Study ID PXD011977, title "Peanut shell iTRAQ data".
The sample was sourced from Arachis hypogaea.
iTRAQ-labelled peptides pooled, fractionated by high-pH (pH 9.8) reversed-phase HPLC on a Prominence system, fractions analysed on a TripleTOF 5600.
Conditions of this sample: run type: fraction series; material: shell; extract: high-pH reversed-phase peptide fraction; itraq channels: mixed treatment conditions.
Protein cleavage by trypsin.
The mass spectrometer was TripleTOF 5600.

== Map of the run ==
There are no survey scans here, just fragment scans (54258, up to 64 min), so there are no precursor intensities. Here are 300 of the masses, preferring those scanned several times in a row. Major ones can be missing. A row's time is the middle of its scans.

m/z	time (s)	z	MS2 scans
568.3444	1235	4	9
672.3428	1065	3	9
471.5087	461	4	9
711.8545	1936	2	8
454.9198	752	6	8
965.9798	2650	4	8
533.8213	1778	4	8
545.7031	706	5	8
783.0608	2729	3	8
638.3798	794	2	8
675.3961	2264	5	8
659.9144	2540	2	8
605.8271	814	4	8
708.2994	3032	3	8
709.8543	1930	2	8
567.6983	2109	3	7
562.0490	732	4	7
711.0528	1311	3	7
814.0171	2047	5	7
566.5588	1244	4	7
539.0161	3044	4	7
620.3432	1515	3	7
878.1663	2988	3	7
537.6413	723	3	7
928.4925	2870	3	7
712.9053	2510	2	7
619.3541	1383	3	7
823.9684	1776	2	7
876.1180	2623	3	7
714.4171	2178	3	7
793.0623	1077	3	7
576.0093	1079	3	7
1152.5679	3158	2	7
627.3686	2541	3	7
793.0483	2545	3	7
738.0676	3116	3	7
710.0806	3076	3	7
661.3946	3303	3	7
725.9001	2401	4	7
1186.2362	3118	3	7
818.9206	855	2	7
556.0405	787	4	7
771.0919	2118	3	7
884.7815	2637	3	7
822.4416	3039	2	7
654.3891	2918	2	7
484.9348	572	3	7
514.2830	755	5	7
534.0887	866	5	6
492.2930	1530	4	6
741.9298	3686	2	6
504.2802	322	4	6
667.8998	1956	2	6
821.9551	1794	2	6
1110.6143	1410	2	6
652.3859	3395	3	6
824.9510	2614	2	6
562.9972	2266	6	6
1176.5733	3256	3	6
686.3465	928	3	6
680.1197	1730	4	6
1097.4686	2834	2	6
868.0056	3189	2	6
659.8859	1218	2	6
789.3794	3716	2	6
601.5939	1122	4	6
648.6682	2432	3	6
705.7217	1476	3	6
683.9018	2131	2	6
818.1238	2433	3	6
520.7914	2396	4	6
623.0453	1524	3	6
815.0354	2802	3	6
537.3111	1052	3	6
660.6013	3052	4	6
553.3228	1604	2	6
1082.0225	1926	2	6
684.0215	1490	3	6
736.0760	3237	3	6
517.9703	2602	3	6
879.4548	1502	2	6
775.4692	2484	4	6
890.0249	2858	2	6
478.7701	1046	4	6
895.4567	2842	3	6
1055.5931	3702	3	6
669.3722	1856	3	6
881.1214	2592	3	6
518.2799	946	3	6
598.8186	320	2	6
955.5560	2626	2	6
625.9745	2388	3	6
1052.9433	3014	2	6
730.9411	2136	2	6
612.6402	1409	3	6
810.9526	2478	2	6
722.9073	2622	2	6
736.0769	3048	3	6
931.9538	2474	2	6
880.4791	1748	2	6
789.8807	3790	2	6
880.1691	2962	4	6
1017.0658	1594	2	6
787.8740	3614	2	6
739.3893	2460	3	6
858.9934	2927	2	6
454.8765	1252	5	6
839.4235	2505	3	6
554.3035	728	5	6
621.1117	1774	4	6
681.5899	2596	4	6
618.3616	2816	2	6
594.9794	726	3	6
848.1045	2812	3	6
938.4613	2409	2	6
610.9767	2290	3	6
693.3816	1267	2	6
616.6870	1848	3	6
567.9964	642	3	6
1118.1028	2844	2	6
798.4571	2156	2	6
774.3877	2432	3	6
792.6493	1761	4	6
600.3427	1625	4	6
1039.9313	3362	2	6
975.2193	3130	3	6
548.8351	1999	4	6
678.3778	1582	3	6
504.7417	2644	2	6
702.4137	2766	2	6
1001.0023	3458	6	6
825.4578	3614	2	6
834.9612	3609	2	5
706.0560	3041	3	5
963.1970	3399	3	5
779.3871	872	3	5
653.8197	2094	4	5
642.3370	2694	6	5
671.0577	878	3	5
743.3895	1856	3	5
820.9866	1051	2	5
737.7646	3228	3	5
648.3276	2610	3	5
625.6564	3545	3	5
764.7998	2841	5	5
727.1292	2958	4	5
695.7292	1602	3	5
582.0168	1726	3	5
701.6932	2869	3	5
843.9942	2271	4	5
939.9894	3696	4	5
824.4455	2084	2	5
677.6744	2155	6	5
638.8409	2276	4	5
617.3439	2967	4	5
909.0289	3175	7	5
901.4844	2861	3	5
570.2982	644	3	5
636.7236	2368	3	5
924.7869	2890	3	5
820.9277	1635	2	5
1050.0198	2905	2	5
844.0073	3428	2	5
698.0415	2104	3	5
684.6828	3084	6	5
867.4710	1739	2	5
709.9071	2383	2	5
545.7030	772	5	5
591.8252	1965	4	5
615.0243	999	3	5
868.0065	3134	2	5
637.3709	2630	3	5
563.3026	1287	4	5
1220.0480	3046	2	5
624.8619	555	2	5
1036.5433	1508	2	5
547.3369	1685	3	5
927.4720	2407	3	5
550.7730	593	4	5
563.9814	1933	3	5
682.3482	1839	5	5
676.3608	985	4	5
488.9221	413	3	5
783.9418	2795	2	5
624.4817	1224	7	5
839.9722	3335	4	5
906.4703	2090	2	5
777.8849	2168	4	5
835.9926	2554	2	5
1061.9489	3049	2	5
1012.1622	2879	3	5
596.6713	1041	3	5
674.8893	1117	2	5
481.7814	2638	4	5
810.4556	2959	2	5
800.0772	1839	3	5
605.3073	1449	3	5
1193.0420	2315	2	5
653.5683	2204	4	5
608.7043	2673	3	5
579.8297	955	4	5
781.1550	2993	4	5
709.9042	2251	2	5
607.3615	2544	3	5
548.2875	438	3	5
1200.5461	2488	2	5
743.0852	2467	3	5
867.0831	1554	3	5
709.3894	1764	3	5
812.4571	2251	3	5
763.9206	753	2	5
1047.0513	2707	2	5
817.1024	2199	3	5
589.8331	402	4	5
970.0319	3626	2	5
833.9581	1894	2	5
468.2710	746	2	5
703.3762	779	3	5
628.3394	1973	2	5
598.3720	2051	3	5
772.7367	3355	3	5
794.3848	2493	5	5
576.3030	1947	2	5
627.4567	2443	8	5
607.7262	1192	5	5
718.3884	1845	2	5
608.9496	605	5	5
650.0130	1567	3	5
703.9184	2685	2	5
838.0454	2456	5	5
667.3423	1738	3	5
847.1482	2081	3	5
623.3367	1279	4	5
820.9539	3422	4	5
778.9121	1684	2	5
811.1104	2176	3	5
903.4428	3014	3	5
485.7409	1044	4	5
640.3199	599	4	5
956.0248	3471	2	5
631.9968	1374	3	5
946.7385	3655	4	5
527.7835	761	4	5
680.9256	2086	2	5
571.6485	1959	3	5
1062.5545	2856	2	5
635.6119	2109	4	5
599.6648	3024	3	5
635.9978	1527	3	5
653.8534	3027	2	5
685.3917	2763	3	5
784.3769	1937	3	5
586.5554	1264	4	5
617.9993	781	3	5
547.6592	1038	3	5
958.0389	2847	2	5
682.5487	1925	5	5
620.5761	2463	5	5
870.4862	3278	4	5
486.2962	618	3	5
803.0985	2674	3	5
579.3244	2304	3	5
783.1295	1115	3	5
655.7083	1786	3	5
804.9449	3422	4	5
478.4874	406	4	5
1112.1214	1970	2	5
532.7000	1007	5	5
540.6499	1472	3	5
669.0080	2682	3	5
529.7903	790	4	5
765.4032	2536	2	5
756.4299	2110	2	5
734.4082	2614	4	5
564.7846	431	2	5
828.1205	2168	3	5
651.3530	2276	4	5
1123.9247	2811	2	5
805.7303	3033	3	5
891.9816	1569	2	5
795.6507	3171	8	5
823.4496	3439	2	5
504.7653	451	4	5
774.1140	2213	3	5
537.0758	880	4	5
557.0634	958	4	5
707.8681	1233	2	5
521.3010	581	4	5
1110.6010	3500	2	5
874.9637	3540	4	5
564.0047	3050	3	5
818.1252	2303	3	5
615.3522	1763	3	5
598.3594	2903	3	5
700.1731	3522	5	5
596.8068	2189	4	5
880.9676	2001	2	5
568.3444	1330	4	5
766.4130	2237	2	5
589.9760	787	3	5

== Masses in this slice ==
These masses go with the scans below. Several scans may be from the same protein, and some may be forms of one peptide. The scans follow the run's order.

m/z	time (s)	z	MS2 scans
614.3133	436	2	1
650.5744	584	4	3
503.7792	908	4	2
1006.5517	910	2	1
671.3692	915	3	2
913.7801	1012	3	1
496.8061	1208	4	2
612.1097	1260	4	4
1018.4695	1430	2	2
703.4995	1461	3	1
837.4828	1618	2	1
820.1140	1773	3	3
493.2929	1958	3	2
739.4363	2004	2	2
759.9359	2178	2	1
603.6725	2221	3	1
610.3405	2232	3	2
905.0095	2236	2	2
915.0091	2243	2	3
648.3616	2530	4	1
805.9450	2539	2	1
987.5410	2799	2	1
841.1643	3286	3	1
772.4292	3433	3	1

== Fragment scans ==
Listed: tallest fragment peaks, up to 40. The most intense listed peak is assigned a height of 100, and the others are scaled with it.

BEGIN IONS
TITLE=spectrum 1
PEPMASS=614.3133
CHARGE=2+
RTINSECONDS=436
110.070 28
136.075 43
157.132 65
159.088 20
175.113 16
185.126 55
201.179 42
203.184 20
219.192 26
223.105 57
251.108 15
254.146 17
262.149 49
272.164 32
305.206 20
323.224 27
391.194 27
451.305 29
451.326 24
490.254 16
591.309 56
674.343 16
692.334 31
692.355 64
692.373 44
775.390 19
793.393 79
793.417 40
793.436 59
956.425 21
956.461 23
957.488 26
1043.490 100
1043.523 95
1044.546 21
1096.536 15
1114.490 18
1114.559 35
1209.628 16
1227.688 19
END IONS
Assignments:
| m/z | ion |
|---|---|
| 1043.49 | y9 |
| 793.39 | y7 |
| 157.13 | a2 |
| 692.36 | y6 |
| 591.31 | y5 |
| 185.13 | b2 |
| 262.15 | y2 |
| 136.08 | immonium Y |
| 1114.56 | y10 |
| 272.16 | b3 |
| 391.19 | y3 |
| 956.46 | y8 |
| 775.39 | y7-H2O |
| 254.15 | b3-H2O |
| 674.34 | y6-H2O |
| 490.25 | y4 |
| 1096.54 | y10-H2O |
ID: LASYTTTVESR, probability 99%
From: DJ-1/PfpI domain-containing protein (Ahy_A07g037274, A0A445CI93)

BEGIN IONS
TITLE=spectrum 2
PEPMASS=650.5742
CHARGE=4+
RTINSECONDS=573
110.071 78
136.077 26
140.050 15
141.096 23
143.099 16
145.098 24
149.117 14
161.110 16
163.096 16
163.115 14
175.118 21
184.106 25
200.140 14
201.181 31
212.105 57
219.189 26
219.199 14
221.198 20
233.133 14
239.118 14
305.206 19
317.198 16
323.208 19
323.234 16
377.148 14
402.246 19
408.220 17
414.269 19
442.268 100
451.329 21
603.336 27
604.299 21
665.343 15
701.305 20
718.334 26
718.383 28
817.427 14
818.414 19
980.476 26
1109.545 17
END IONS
Assignments:
| m/z | ion |
|---|---|
| 442.27 | b1 |
| 110.07 | immonium H |
| 718.33 | y6 |
| 980.48 | y8 |
| 136.08 | immonium Y |
| 175.12 | y1 |
| 604.30 | y5 |
| 701.31 | y6-NH3 |
| 402.25 | y3 |
| 414.27 | a1 |
| 817.43 | y7 |
ID: [iTRAQ8plex]-HPNITQGAETHEYVNSN[Deamidated]LNR, probability 75% or [iTRAQ8plex]-HPNITQGAETHEYVNSNLN[Deamidated]R, probability 10%
The peaks do not settle the modification site.
From: RRM domain-containing protein (Ahy_A05g021808, A0A445CYI9)

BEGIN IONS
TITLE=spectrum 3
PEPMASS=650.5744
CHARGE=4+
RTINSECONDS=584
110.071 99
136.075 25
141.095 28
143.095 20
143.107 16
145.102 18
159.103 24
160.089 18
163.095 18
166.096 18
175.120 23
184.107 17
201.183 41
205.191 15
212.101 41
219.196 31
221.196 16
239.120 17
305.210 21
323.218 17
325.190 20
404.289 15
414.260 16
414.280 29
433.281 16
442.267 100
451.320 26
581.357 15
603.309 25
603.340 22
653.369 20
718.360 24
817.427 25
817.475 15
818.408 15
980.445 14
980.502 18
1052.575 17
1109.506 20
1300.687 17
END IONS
Assignments:
| m/z | ion |
|---|---|
| 442.27 | b1 |
| 110.07 | immonium H |
| 414.28 | a1 |
| 136.08 | immonium Y |
| 817.43 | y7 |
| 718.36 | y6 |
| 175.12 | y1 |
| 1109.51 | y9 |
| 325.19 | int(PNI) |
| 653.37 | b3 |
| 1052.58 | b7 |
ID: [iTRAQ8plex]-HPNITQGAETHEYVNSNLN[Deamidated]R, probability 30% or [iTRAQ8plex]-HPNITQGAETHEYVNSN[Deamidated]LNR, probability 20% or [iTRAQ8plex]-HPNITQGAETHEYVN[Deamidated]SNLNR, probability 15%
The peaks do not settle the modification site.
From: RRM domain-containing protein (Ahy_A05g021808, A0A445CYI9), if the peptide is right

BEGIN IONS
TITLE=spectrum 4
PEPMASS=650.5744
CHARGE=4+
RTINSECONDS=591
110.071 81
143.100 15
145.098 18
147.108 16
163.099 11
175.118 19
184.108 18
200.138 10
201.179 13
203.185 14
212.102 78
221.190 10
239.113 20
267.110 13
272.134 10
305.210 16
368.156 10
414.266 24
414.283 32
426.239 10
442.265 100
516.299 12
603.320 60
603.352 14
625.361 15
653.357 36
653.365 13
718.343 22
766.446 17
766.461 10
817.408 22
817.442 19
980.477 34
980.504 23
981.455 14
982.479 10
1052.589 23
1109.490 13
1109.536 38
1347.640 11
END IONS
Assignments:
| m/z | ion |
|---|---|
| 442.27 | b1 |
| 110.07 | immonium H |
| 212.10 | int(PN) |
| 603.32 | y5 |
| 1109.54 | y9 |
| 980.48 | y8 |
| 414.28 | a1 |
| 1052.59 | b7 |
| 718.34 | y6 |
| 817.41 | y7 |
| 239.11 | int(TH) |
| 175.12 | y1 |
| 184.11 | int(PN-CO) |
| 766.45 | b4 |
| 305.21 | tag ion |
| 625.36 | a3 |
| 653.37 | b3 |
| 267.11 | int(HE) |
| 516.30 | y4 |
| 1347.64 | y11 |
| 272.13 | y2-NH3 |
| 368.16 | int(ETH) |
ID: [iTRAQ8plex]-HPNITQGAETHEYVN[Deamidated]SNLNR, probability 98%
From: RRM domain-containing protein (Ahy_A05g021808, A0A445CYI9)

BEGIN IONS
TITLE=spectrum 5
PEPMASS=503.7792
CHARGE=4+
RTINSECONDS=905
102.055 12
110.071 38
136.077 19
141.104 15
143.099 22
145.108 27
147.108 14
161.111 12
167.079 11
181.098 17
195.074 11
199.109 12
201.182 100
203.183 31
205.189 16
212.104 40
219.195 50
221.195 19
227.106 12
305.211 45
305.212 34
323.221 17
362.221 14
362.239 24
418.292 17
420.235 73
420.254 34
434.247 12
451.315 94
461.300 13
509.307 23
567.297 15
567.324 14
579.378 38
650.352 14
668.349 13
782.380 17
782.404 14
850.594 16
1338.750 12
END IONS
Assignments:
| m/z | ion |
|---|---|
| 451.32 | y1 |
| 420.24 | b1 |
| 305.21 | tag ion |
| 579.38 | y2 |
| 567.30 | b2 |
| 650.35 | b3-H2O |
| 567.32 | y7^2 |
| 782.40 | b4 |
| 668.35 | b3 |
| 102.06 | immonium E |
ID: [iTRAQ8plex]-DFTNPNLPTEQK[iTRAQ8plex], probability 99%
From: RRM domain-containing protein (Ahy_A05g021808, A0A445CYI9)

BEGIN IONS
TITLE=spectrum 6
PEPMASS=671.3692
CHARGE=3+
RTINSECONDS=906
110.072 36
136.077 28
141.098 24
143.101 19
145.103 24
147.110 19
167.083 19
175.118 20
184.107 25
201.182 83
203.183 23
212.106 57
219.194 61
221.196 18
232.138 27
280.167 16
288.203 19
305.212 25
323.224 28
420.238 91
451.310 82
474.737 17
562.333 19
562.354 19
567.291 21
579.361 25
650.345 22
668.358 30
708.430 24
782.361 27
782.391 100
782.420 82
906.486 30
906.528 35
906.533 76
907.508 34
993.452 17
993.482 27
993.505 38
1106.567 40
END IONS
Same neutral mass as scan 5, in a different charge state and at about the same time. Shared peaks include scan 5's b1, b3, b4 and y1.
Assignments:
| m/z | ion |
|---|---|
| 782.39 | b4 |
| 420.24 | b1 |
| 451.31 | y1 |
| 1106.57 | b7 |
| 993.51 | b6 |
| 906.53 | y5 |
| 668.36 | b3 |
| 305.21 | tag ion |
| 708.43 | y3 |
| 650.35 | b3-H2O |
| 562.35 | y2-NH3 |
ID: [iTRAQ8plex]-DFTNPNLPTEQK[iTRAQ8plex], probability 99%
From: RRM domain-containing protein (Ahy_A05g021808, A0A445CYI9)

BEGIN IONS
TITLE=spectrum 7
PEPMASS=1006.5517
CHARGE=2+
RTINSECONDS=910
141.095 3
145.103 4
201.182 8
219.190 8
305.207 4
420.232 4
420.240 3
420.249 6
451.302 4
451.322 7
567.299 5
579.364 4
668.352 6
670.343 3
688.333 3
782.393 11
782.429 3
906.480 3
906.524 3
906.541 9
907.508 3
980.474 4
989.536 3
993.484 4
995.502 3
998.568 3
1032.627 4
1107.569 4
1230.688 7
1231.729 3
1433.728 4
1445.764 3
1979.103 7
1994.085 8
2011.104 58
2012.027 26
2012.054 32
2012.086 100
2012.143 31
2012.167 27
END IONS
Same neutral mass as scan 5, at another charge and at about the same time. Recurring here: scan 5's b1, b2, b3, b4, y1 and y2.
Assignments:
| m/z | ion |
|---|---|
| 2012.09 | precursor |
| 782.39 | b4 |
| 451.32 | y1 |
| 1230.69 | y8 |
| 668.35 | b3 |
| 567.30 | b2 |
| 579.36 | y2 |
| 993.48 | b6 |
| 1433.73 | b10 |
| 1445.76 | y10 |
| 906.52 | y5 |
| 420.24 | b1 |
ID: [iTRAQ8plex]-DFTNPNLPTEQK[iTRAQ8plex], probability 90%
From: RRM domain-containing protein (Ahy_A05g021808, A0A445CYI9)

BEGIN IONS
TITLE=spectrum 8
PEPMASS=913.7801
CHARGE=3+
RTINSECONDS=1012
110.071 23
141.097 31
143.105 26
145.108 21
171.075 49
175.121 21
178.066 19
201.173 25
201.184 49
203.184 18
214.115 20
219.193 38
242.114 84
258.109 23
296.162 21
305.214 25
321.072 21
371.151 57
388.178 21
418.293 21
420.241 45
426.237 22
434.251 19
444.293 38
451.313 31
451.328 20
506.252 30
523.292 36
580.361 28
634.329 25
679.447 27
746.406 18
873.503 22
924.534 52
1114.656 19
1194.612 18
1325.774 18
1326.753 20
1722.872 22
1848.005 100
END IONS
Assignments:
| m/z | ion |
|---|---|
| 1848.01 | y15 |
| 242.11 | b3 |
| 371.15 | b4 |
| 924.53 | y15^2 |
| 171.08 | b2 |
| 451.31 | y1 |
| 580.36 | y2 |
| 305.21 | tag ion |
| 258.11 | int(GAE) |
| 110.07 | immonium H |
| 873.50 | y5 |
| 426.24 | int(PTLN) |
| 296.16 | int(PPT) |
| 214.12 | a3 |
| 1114.66 | y8 |
| 1325.77 | y10 |
ID: [Acetyl]-AGAEC[Carbamidomethyl]C[Carbamidomethyl]SNPPTLNPNAGIGHVEK[iTRAQ8plex], probability 90%
From: Dienelactone hydrolase domain-containing protein (Ahy_B01g055833, A0A445AX91)

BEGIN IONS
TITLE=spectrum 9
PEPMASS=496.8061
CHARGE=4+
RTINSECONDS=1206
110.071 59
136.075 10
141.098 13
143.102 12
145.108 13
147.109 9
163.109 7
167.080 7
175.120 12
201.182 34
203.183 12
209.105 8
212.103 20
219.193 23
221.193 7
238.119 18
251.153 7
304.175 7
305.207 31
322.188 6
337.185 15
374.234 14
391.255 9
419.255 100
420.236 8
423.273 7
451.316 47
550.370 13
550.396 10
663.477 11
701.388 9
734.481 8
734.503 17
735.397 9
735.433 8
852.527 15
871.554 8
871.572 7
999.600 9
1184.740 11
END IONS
Assignments:
| m/z | ion |
|---|---|
| 419.26 | b1 |
| 110.07 | immonium H |
| 451.32 | y1 |
| 212.10 | int(PN) |
| 734.50 | y4 |
| 663.48 | y3 |
| 550.40 | y2 |
| 701.39 | b4 |
| 391.26 | a1 |
| 871.57 | y5 |
| 251.15 | int(LH) |
| 322.19 | int(LHA) |
ID: [iTRAQ8plex]-NPNAVVTLHALVK[iTRAQ8plex], probability 99%
From: Protein arginine N-methyltransferase (Ahy_B08g089626, A0A444XYC2)

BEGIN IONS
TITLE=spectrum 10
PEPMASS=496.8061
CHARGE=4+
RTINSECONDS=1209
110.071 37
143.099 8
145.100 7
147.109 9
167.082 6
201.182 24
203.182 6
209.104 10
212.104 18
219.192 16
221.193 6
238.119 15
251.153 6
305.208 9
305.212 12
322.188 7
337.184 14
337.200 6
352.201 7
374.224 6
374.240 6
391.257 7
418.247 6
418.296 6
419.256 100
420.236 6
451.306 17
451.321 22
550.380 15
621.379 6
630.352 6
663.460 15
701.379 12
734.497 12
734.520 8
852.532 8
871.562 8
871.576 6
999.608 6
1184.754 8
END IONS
Same precursor as scan 9 and at about the same time. Shared peaks include that scan's b1, b4, y1, y4 and y5.
Assignments:
| m/z | ion |
|---|---|
| 419.26 | b1 |
| 110.07 | immonium H |
| 451.32 | y1 |
| 550.38 | y2 |
| 663.46 | y3 |
| 701.38 | b4 |
| 734.50 | y4 |
| 305.21 | tag ion |
| 1184.75 | y8 |
| 871.56 | y5 |
| 391.26 | a1 |
| 630.35 | b3 |
ID: [iTRAQ8plex]-NPNAVVTLHALVK[iTRAQ8plex], probability 99%
From: Protein arginine N-methyltransferase (Ahy_B08g089626, A0A444XYC2)

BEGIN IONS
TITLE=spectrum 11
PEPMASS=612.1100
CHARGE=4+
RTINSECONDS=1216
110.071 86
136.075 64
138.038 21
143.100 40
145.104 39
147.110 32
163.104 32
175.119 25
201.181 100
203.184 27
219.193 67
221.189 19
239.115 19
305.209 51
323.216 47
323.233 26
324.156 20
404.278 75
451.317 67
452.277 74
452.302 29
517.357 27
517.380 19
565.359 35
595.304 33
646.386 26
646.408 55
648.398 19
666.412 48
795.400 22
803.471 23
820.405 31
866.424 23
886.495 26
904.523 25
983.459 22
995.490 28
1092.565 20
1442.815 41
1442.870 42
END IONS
Assignments:
| m/z | ion |
|---|---|
| 110.07 | immonium H |
| 451.32 | y1 |
ID: [iTRAQ8plex]-GDVLLIDNWAVLHSRK[iTRAQ8plex] picked at isotope +1, probability 30%
From: TauD/TfdA-like domain-containing protein (Ahy_B08g094427, A0A444Y8W7), if the peptide is right

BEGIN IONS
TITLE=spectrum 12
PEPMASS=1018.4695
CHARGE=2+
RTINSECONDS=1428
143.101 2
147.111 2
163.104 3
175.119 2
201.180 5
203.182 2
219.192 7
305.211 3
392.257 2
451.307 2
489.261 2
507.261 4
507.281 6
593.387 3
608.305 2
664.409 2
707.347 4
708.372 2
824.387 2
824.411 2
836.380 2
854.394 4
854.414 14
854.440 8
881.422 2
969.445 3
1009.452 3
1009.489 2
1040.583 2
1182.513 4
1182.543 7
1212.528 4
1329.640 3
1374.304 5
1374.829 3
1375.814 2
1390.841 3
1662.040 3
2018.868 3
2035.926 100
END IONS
Assignments:
| m/z | ion |
|---|---|
| 2035.93 | precursor |
| 854.41 | y8 |
| 507.28 | b2 |
| 1182.51 | b8 |
| 1212.53 | y11 |
| 707.35 | y7 |
| 305.21 | tag ion |
| 969.45 | y9 |
| 1009.45 | precursor-H2O^2 |
| 175.12 | y1 |
| 824.39 | b5 |
| 881.42 | b6 |
| 489.26 | b2-H2O |
ID: [iTRAQ8plex]-SDTSEGWDFPGYGASR, probability 90%
From: TOG domain-containing protein (Ahy_B01g051489, A0A445ALY6)

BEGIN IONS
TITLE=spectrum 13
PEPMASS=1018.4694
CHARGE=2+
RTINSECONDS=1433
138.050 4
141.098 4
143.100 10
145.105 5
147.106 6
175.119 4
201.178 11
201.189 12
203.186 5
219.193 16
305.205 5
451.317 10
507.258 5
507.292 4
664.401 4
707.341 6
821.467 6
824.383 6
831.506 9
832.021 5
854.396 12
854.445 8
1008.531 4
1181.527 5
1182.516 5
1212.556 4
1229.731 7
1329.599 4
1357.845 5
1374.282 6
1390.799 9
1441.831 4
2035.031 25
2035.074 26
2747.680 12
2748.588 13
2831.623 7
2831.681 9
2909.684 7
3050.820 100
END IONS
The same precursor as scan 12 and at about the same time. Recurring here: that scan's b5, b8, y1 and y7.
Assignments:
| m/z | ion |
|---|---|
| 824.38 | b5 |
| 707.34 | y7 |
| 1182.52 | b8 |
| 1212.56 | y11 |
| 1329.60 | b9 |
| 175.12 | y1 |
ID: [iTRAQ8plex]-SDTSEGWDFPGYGASR, probability 90%
From: TOG domain-containing protein (Ahy_B01g051489, A0A445ALY6)

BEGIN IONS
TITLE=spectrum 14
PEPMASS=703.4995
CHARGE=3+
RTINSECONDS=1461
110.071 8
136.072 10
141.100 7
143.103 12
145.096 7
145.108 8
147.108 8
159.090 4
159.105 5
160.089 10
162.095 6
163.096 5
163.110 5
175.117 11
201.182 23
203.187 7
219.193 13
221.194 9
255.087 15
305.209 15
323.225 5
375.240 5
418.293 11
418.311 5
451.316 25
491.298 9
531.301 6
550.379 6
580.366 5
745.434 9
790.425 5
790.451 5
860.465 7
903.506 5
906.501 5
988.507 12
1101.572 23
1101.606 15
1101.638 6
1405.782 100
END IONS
Assignments: -
ID: unassigned

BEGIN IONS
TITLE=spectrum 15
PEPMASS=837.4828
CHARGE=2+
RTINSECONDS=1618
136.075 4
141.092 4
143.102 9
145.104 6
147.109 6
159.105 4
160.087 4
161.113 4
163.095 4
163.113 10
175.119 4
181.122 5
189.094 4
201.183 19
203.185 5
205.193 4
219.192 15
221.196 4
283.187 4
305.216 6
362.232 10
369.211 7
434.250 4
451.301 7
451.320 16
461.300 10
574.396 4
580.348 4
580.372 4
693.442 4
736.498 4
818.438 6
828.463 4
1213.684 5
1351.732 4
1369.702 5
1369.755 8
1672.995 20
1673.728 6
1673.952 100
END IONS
Assignments:
| m/z | ion |
|---|---|
| 451.32 | y1 |
| 136.08 | immonium Y |
| 574.40 | b2 |
| 693.44 | y3 |
| 580.37 | y2 |
ID: [iTRAQ8plex]-LREDYIQ[Deamidated]K[iTRAQ8plex], probability 40%
From: MADS-box protein (Ahy_B09g100198, A0A444XW10), if the peptide is right

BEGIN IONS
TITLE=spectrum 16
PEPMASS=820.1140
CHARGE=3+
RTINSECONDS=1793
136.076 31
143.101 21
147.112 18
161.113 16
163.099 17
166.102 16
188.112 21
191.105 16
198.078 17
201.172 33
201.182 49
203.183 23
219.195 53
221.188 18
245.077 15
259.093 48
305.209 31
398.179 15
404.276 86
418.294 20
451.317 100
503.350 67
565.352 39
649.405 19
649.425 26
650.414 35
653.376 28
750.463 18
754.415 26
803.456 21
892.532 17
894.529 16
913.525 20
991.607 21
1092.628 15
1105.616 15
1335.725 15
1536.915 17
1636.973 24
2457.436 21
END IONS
Assignments:
| m/z | ion |
|---|---|
| 451.32 | y1 |
| 404.28 | b1 |
| 503.35 | b2 |
| 565.35 | y2 |
| 650.41 | b3 |
| 991.61 | b7 |
| 892.53 | b6 |
| 894.53 | y5 |
| 1092.63 | b8 |
| 1105.62 | y7-NH3 |
ID: [iTRAQ8plex]-VVFGGQVTDEEVESLNK[iTRAQ8plex], probability 99%
From: DUF4057 domain-containing protein (Ahy_A07g033531, A0A445C9H3)

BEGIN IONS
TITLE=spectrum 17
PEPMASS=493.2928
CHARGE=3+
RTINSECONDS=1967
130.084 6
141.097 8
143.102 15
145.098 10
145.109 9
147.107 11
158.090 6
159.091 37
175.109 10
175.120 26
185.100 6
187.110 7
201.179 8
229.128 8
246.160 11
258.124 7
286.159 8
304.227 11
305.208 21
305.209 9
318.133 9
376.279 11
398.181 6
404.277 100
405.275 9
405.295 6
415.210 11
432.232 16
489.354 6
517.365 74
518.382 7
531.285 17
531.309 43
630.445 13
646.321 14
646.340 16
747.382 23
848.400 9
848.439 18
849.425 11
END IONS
Assignments:
| m/z | ion |
|---|---|
| 404.28 | b1 |
| 517.37 | b2 |
| 531.31 | y4 |
| 159.09 | immonium W |
| 175.12 | y1 |
| 747.38 | y6 |
| 848.44 | y7 |
| 432.23 | y3 |
| 646.34 | y5 |
| 630.45 | b3 |
| 246.16 | y2 |
| 376.28 | a1 |
| 415.21 | y3-NH3 |
| 318.13 | int(TTD) |
| 286.16 | int(VW) |
| 229.13 | y2-NH3 |
| 258.12 | int(WA) |
| 158.09 | y1-NH3 |
ID: [iTRAQ8plex]-VLITTDVWAR, probability 99%
From: RNA helicase (Ahy_A03g010384, A0A445DMJ3)

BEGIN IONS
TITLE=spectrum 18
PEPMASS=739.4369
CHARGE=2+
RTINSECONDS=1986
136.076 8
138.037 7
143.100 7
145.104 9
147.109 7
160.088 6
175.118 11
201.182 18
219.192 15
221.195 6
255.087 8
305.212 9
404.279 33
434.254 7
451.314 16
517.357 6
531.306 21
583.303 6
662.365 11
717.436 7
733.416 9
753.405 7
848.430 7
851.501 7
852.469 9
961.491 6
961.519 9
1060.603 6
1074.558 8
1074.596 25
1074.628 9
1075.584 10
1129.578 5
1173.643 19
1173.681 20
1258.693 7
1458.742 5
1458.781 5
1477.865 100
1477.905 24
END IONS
Same neutral mass as scan 17, in a different charge state and at about the same time. Recurring here: that scan's b1, b2, y1, y4 and y7.
Assignments:
| m/z | ion |
|---|---|
| 1477.87 | precursor |
| 404.28 | b1 |
| 1074.60 | y9 |
| 531.31 | y4 |
| 175.12 | y1 |
| 961.52 | y8 |
| 305.21 | tag ion |
| 848.43 | y7 |
| 517.36 | b2 |
ID: [iTRAQ8plex]-VLITTDVWAR, probability 99%
From: RNA helicase (Ahy_A03g010384, A0A445DMJ3)

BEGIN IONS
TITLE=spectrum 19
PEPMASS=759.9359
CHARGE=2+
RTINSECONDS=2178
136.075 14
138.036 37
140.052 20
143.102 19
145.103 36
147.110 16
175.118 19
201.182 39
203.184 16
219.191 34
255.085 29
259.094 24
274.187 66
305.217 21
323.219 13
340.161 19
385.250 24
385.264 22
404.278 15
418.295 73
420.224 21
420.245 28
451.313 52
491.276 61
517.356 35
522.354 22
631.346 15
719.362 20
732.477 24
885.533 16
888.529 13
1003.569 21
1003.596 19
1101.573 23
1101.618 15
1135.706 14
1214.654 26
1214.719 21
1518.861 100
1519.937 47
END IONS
Assignments:
| m/z | ion |
|---|---|
| 1518.86 | precursor |
| 418.30 | b1 |
| 274.19 | y2 |
| 1101.57 | y9 |
| 175.12 | y1 |
| 631.35 | y5 |
| 888.53 | b5 |
ID: [iTRAQ8plex]-LIEIDELDVR, probability 90%
From: MACPF domain-containing protein (Ahy_A04g021386, A0A445DK68)

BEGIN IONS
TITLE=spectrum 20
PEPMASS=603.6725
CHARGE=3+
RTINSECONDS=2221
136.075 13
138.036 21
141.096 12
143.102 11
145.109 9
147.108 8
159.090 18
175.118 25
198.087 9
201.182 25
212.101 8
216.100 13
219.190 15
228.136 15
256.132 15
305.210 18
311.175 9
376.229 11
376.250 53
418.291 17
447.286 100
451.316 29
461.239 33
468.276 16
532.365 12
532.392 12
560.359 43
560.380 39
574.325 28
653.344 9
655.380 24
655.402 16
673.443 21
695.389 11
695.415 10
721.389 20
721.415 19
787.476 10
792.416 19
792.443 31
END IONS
Assignments:
| m/z | ion |
|---|---|
| 447.29 | b2 |
| 376.25 | b1 |
| 560.38 | b3 |
| 461.24 | y4 |
| 792.44 | y7 |
| 574.33 | y5 |
| 175.12 | y1 |
| 673.44 | b4 |
| 721.39 | y6 |
| 305.21 | tag ion |
| 228.14 | int(IN) |
ID: [iTRAQ8plex]-AAIINTEAFLTNAR, probability 99%
From: Protein arginine N-methyltransferase (Ahy_B08g089626, A0A444XYC2)

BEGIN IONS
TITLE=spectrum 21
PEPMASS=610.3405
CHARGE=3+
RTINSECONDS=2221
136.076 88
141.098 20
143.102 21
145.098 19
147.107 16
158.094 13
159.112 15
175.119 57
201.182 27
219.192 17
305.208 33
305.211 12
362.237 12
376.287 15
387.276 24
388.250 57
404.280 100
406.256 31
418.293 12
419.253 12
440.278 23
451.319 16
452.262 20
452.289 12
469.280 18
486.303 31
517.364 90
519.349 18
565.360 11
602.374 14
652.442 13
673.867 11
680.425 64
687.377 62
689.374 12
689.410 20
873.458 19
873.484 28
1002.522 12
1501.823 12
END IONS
Assignments:
| m/z | ion |
|---|---|
| 404.28 | b1 |
| 517.36 | b2 |
| 136.08 | immonium Y |
| 680.43 | b3 |
| 687.38 | y6 |
| 175.12 | y1 |
| 486.30 | y4 |
| 873.48 | y8 |
| 469.28 | y4-NH3 |
| 376.29 | a1 |
| 158.09 | y1-NH3 |
| 305.21 | tag ion |
| 1002.52 | y9 |
ID: [iTRAQ8plex]-VLYFESVSNPTLR, probability 99%
From: Methionine gamma-lyase (Ahy_B09g097316, A0A444XPF7)

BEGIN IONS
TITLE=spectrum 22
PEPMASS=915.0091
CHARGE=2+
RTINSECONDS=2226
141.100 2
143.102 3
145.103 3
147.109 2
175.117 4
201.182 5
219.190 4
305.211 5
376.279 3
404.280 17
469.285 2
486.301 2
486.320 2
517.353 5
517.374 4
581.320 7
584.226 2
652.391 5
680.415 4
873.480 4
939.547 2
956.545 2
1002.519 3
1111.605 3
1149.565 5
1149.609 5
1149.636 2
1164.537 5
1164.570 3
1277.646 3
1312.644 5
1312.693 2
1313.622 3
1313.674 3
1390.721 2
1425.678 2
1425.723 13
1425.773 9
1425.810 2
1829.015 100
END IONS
The same neutral mass as scan 21, at another charge and at about the same time. Recurring here: scan 21's b1, b2, b3, y1, y4, y8 and y9.
Assignments:
| m/z | ion |
|---|---|
| 1829.02 | precursor |
| 404.28 | b1 |
| 1425.72 | y12 |
| 305.21 | tag ion |
| 1149.61 | y10 |
| 1312.64 | y11 |
| 517.37 | b2 |
| 873.48 | y8 |
| 175.12 | y1 |
| 680.42 | b3 |
| 376.28 | a1 |
| 1002.52 | y9 |
| 486.30 | y4 |
| 469.29 | y4-NH3 |
| 956.55 | b5 |
ID: [iTRAQ8plex]-VLYFESVSNPTLR, probability 99%
From: Methionine gamma-lyase (Ahy_B09g097316, A0A444XPF7)

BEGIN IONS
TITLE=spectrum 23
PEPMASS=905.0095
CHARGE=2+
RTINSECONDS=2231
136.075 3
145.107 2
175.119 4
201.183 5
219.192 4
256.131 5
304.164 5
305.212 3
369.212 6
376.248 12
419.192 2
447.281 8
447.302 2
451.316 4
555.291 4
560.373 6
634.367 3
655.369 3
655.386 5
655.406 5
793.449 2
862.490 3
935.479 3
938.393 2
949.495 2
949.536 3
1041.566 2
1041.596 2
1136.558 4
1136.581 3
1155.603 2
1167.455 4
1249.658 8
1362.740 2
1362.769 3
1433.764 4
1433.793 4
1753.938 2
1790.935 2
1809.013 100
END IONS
Same neutral mass as scan 20, at another charge and at about the same time. The peaks in common include that scan's b1, b2, b3 and y1.
Assignments:
| m/z | ion |
|---|---|
| 1809.01 | precursor |
| 376.25 | b1 |
| 447.28 | b2 |
| 1249.66 | y11 |
| 560.37 | b3 |
| 1433.76 | y13 |
| 175.12 | y1 |
| 1136.56 | y10 |
| 305.21 | tag ion |
| 1362.74 | y12 |
ID: [iTRAQ8plex]-AAIINTEAFLTNAR, probability 90%
From: Protein arginine N-methyltransferase (Ahy_B08g089626, A0A444XYC2)

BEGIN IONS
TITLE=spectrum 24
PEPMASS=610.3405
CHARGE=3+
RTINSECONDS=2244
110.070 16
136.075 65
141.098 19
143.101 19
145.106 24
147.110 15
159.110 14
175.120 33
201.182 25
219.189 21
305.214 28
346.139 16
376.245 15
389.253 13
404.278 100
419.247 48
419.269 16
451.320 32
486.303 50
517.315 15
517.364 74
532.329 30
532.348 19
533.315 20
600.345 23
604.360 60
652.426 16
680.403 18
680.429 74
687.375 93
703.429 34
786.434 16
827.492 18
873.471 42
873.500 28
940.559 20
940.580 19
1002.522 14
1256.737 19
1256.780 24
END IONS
The same precursor as scan 21 and at about the same time. Shared peaks include that scan's b1, b2, b3, y1, y4, y6, y8 and y9.
Assignments:
| m/z | ion |
|---|---|
| 404.28 | b1 |
| 687.38 | y6 |
| 680.43 | b3 |
| 517.36 | b2 |
| 136.08 | immonium Y |
| 486.30 | y4 |
| 873.47 | y8 |
| 175.12 | y1 |
| 305.21 | tag ion |
| 600.35 | y5 |
| 827.49 | b4 |
| 786.43 | y7 |
| 652.43 | a3 |
| 1002.52 | y9 |
| 389.25 | y3 |
ID: [iTRAQ8plex]-VLYFESVSNPTLR, probability 99%
From: Methionine gamma-lyase (Ahy_B09g097316, A0A444XPF7)

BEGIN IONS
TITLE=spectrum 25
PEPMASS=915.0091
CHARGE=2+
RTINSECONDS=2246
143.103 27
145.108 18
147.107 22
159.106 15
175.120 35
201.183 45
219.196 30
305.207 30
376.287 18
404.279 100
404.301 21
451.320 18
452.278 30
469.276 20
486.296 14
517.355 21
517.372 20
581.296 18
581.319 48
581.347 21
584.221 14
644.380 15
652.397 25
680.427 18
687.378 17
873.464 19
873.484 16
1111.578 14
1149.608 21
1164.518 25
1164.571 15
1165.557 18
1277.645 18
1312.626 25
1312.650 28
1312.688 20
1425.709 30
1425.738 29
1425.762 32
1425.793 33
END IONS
Same precursor as scan 22 and at about the same time. The peaks in common include scan 22's b2, b3, y1, y4, y8, y10, y11 and y12.
Assignments:
| m/z | ion |
|---|---|
| 404.28 | b1 |
| 175.12 | y1 |
| 1425.74 | y12 |
| 1312.65 | y11 |
| 1149.61 | y10 |
| 517.37 | b2 |
| 469.28 | y4-NH3 |
| 376.29 | a1 |
| 680.43 | b3 |
| 687.38 | y6 |
| 873.48 | y8 |
| 486.30 | y4 |
ID: [iTRAQ8plex]-VLYFESVSNPTLR, probability 99%
From: Methionine gamma-lyase (Ahy_B09g097316, A0A444XPF7)

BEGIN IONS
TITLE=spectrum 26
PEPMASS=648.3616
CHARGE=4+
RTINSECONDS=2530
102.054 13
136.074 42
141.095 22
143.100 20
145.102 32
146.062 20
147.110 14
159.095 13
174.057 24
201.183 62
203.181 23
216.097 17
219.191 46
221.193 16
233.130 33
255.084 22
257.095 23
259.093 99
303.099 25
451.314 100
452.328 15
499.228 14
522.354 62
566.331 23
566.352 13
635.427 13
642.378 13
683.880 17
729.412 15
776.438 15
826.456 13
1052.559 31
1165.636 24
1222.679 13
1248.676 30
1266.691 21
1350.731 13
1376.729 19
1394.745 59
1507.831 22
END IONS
Assignments:
| m/z | ion |
|---|---|
| 451.31 | y1 |
| 1394.75 | b9 |
| 136.07 | immonium Y |
| 1052.56 | b6 |
| 1248.68 | b8-H2O |
| 1165.64 | b7 |
| 1507.83 | b10 |
| 1266.69 | b8 |
| 1376.73 | b9-H2O |
| 729.41 | y3 |
| 826.46 | y4 |
| 102.05 | immonium E |
ID: [iTRAQ8plex]-SLDRFELTQLLSGPYDK[iTRAQ8plex], probability 99%
From: Prokaryotic-type class I peptide chain release factors domain-containing protein (Ahy_A04g017987, A0A445DCM6)

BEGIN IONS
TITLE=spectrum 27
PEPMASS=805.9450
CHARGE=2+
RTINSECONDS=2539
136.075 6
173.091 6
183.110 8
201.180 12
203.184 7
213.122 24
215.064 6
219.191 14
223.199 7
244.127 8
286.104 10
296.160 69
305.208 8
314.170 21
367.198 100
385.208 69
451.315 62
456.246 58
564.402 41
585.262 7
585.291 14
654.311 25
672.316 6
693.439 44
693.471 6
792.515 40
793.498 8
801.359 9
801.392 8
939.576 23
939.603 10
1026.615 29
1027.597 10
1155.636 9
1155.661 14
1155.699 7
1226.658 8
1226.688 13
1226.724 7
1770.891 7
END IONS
Assignments:
| m/z | ion |
|---|---|
| 367.20 | b4-H2O |
| 385.21 | b4 |
| 296.16 | b3-H2O |
| 451.32 | y1 |
| 456.25 | b5 |
| 693.44 | y3 |
| 564.40 | y2 |
| 792.52 | y4 |
| 1026.62 | y6 |
| 654.31 | b7-H2O |
| 213.12 | b2 |
| 939.58 | y5 |
| 314.17 | b3 |
| 585.29 | b6 |
| 1155.66 | y7 |
| 1226.69 | y8 |
| 244.13 | int(TAA) |
| 801.39 | b8-H2O |
| 672.32 | b7 |
| 173.09 | int(TA) |
ID: [Acetyl]-AVTAAESFVEIK[iTRAQ8plex], probability 99%
From: TauD/TfdA-like domain-containing protein (Ahy_B08g094427, A0A444Y8W7)

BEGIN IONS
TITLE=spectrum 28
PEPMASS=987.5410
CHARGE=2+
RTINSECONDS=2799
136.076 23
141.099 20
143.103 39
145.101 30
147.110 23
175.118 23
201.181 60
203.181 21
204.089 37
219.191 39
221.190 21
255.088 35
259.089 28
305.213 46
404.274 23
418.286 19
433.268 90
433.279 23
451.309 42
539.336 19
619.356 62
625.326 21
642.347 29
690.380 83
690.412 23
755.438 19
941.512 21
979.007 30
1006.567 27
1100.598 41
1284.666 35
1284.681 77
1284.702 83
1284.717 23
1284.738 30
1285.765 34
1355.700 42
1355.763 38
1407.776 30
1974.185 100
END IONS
Assignments:
| m/z | ion |
|---|---|
| 433.27 | b1 |
| 690.38 | b3 |
| 1284.70 | y12 |
| 619.36 | b2 |
| 305.21 | tag ion |
| 642.35 | y6 |
| 175.12 | y1 |
| 941.51 | y9 |
| 625.33 | y6-NH3 |
| 755.44 | y7 |
ID: [iTRAQ8plex]-QWAPVFGELALGPER, probability 99%
From: a variant or close relative of MACPF domain-containing protein (Ahy_A04g021386, A0A445DK68)

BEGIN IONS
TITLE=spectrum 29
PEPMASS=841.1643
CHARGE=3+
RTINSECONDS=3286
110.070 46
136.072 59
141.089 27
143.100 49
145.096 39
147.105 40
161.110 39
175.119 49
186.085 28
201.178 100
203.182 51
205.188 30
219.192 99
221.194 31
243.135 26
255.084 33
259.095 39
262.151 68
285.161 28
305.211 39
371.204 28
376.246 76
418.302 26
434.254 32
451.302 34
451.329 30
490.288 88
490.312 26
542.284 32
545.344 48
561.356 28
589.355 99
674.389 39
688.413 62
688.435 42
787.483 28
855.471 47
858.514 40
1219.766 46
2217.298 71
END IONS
Assignments:
| m/z | ion |
|---|---|
| 589.36 | b3 |
| 490.29 | b2 |
| 376.25 | b1 |
| 262.15 | y2 |
| 175.12 | y1 |
| 545.34 | y5 |
| 1219.77 | y8 |
| 688.44 | b4 |
| 305.21 | tag ion |
| 674.39 | y6 |
| 561.36 | a3 |
| 787.48 | b5 |
ID: [iTRAQ8plex]-ANVVVASLEDK[iTRAQ8plex]LEIVASR, probability 99%
From: DJ-1/PfpI domain-containing protein (Ahy_A07g037274, A0A445CI93)

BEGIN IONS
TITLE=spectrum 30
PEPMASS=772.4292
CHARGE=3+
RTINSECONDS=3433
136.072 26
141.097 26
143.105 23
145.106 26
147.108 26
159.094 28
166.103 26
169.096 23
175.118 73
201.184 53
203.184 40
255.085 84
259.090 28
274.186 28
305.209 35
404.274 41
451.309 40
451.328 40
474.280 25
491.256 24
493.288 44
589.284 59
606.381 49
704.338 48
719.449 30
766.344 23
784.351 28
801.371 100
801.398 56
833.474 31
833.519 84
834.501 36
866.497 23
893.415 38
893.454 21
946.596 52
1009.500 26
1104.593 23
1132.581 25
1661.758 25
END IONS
Assignments:
| m/z | ion |
|---|---|
| 801.37 | y7 |
| 833.52 | b5 |
| 175.12 | y1 |
| 589.28 | y5 |
| 946.60 | b6 |
| 606.38 | b3 |
| 493.29 | b2 |
| 305.21 | tag ion |
| 719.45 | b4 |
| 274.19 | y2 |
| 784.35 | y7-NH3 |
ID: [iTRAQ8plex]-STLLNLLAGDLVPN[Deamidated]EGEVR, probability 98%
From: ABC transporter domain-containing protein (Ahy_A01g001997, A0A445EQ51)

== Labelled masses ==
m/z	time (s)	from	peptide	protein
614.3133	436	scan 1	LASYTTTVESR	DJ-1/PfpI domain-containing protein (A0A445CI93)
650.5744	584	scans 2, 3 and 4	[iTRAQ8plex]-HPNITQGAETHEYVN[Deamidated]SNLNR	RRM domain-containing protein (A0A445CYI9)
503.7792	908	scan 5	[iTRAQ8plex]-DFTNPNLPTEQK[iTRAQ8plex]	RRM domain-containing protein (A0A445CYI9)
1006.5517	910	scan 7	[iTRAQ8plex]-DFTNPNLPTEQK[iTRAQ8plex]	RRM domain-containing protein (A0A445CYI9)
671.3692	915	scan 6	[iTRAQ8plex]-DFTNPNLPTEQK[iTRAQ8plex]	RRM domain-containing protein (A0A445CYI9)
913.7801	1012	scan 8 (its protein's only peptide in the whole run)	[Acetyl]-AGAEC[Carbamidomethyl]C[Carbamidomethyl]SNPPTLNPNAGIGHVEK[iTRAQ8plex]	Dienelactone hydrolase domain-containing protein (A0A445AX91) (rests on one peptide)
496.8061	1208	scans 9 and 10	[iTRAQ8plex]-NPNAVVTLHALVK[iTRAQ8plex]	Protein arginine N-methyltransferase (A0A444XYC2)
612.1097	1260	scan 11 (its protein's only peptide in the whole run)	[iTRAQ8plex]-GDVLLIDNWAVLHSRK[iTRAQ8plex] picked at isotope +1 (only a guess)	TauD/TfdA-like domain-containing protein (A0A444Y8W7), if the peptide is right (rests on one peptide)
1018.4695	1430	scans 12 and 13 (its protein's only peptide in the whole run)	[iTRAQ8plex]-SDTSEGWDFPGYGASR	TOG domain-containing protein (A0A445ALY6) (rests on one peptide)
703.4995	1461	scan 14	no label	-
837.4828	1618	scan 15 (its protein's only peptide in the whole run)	[iTRAQ8plex]-LREDYIQ[Deamidated]K[iTRAQ8plex] (only a guess)	MADS-box protein (A0A444XW10), if the peptide is right (rests on one peptide)
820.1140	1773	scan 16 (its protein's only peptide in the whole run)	[iTRAQ8plex]-VVFGGQVTDEEVESLNK[iTRAQ8plex]	DUF4057 domain-containing protein (A0A445C9H3) (rests on one peptide)
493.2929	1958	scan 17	[iTRAQ8plex]-VLITTDVWAR	RNA helicase (A0A445DMJ3)
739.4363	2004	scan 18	[iTRAQ8plex]-VLITTDVWAR	RNA helicase (A0A445DMJ3)
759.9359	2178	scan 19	[iTRAQ8plex]-LIEIDELDVR	MACPF domain-containing protein (A0A445DK68)
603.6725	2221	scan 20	[iTRAQ8plex]-AAIINTEAFLTNAR	Protein arginine N-methyltransferase (A0A444XYC2)
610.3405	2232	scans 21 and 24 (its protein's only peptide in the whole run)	[iTRAQ8plex]-VLYFESVSNPTLR	Methionine gamma-lyase (A0A444XPF7) (rests on one peptide)
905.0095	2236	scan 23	[iTRAQ8plex]-AAIINTEAFLTNAR	Protein arginine N-methyltransferase (A0A444XYC2)
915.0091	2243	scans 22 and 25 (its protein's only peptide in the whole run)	[iTRAQ8plex]-VLYFESVSNPTLR	Methionine gamma-lyase (A0A444XPF7) (rests on one peptide)
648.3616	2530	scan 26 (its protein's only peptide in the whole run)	[iTRAQ8plex]-SLDRFELTQLLSGPYDK[iTRAQ8plex]	Prokaryotic-type class I peptide chain release factors domain-containing protein (A0A445DCM6) (rests on one peptide)
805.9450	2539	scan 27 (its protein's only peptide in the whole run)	[Acetyl]-AVTAAESFVEIK[iTRAQ8plex]	TauD/TfdA-like domain-containing protein (A0A444Y8W7) (rests on one peptide)
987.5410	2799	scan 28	[iTRAQ8plex]-QWAPVFGELALGPER	a variant or close relative of MACPF domain-containing protein (A0A445DK68)
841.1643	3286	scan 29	[iTRAQ8plex]-ANVVVASLEDK[iTRAQ8plex]LEIVASR	DJ-1/PfpI domain-containing protein (A0A445CI93)
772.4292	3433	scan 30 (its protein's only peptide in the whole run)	[iTRAQ8plex]-STLLNLLAGDLVPN[Deamidated]EGEVR	ABC transporter domain-containing protein (A0A445EQ51) (rests on one peptide)

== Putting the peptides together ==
- Scans 1 and 29: 2 peptides of DJ-1/PfpI domain-containing protein (Ahy_A07g037274, A0A445CI93). These scans cover residues 173-183 and 276-293 of its 431 residues.
- Scans 2, 4, 5, 6 and 7: 2 peptides of RRM domain-containing protein (Ahy_A05g021808, A0A445CYI9). These scans cover residues 234-245 and 375-394 of its 488 residues. Scan 3 may belong here too.
- Scans 9, 10, 20 and 23: 2 peptides of Protein arginine N-methyltransferase (Ahy_B08g089626, A0A444XYC2). These scans cover residues 220-233 and 404-416 of its 646 residues.
- Scans 19 and 28: 2 peptides of MACPF domain-containing protein (Ahy_A04g021386, A0A445DK68) or of its close relatives.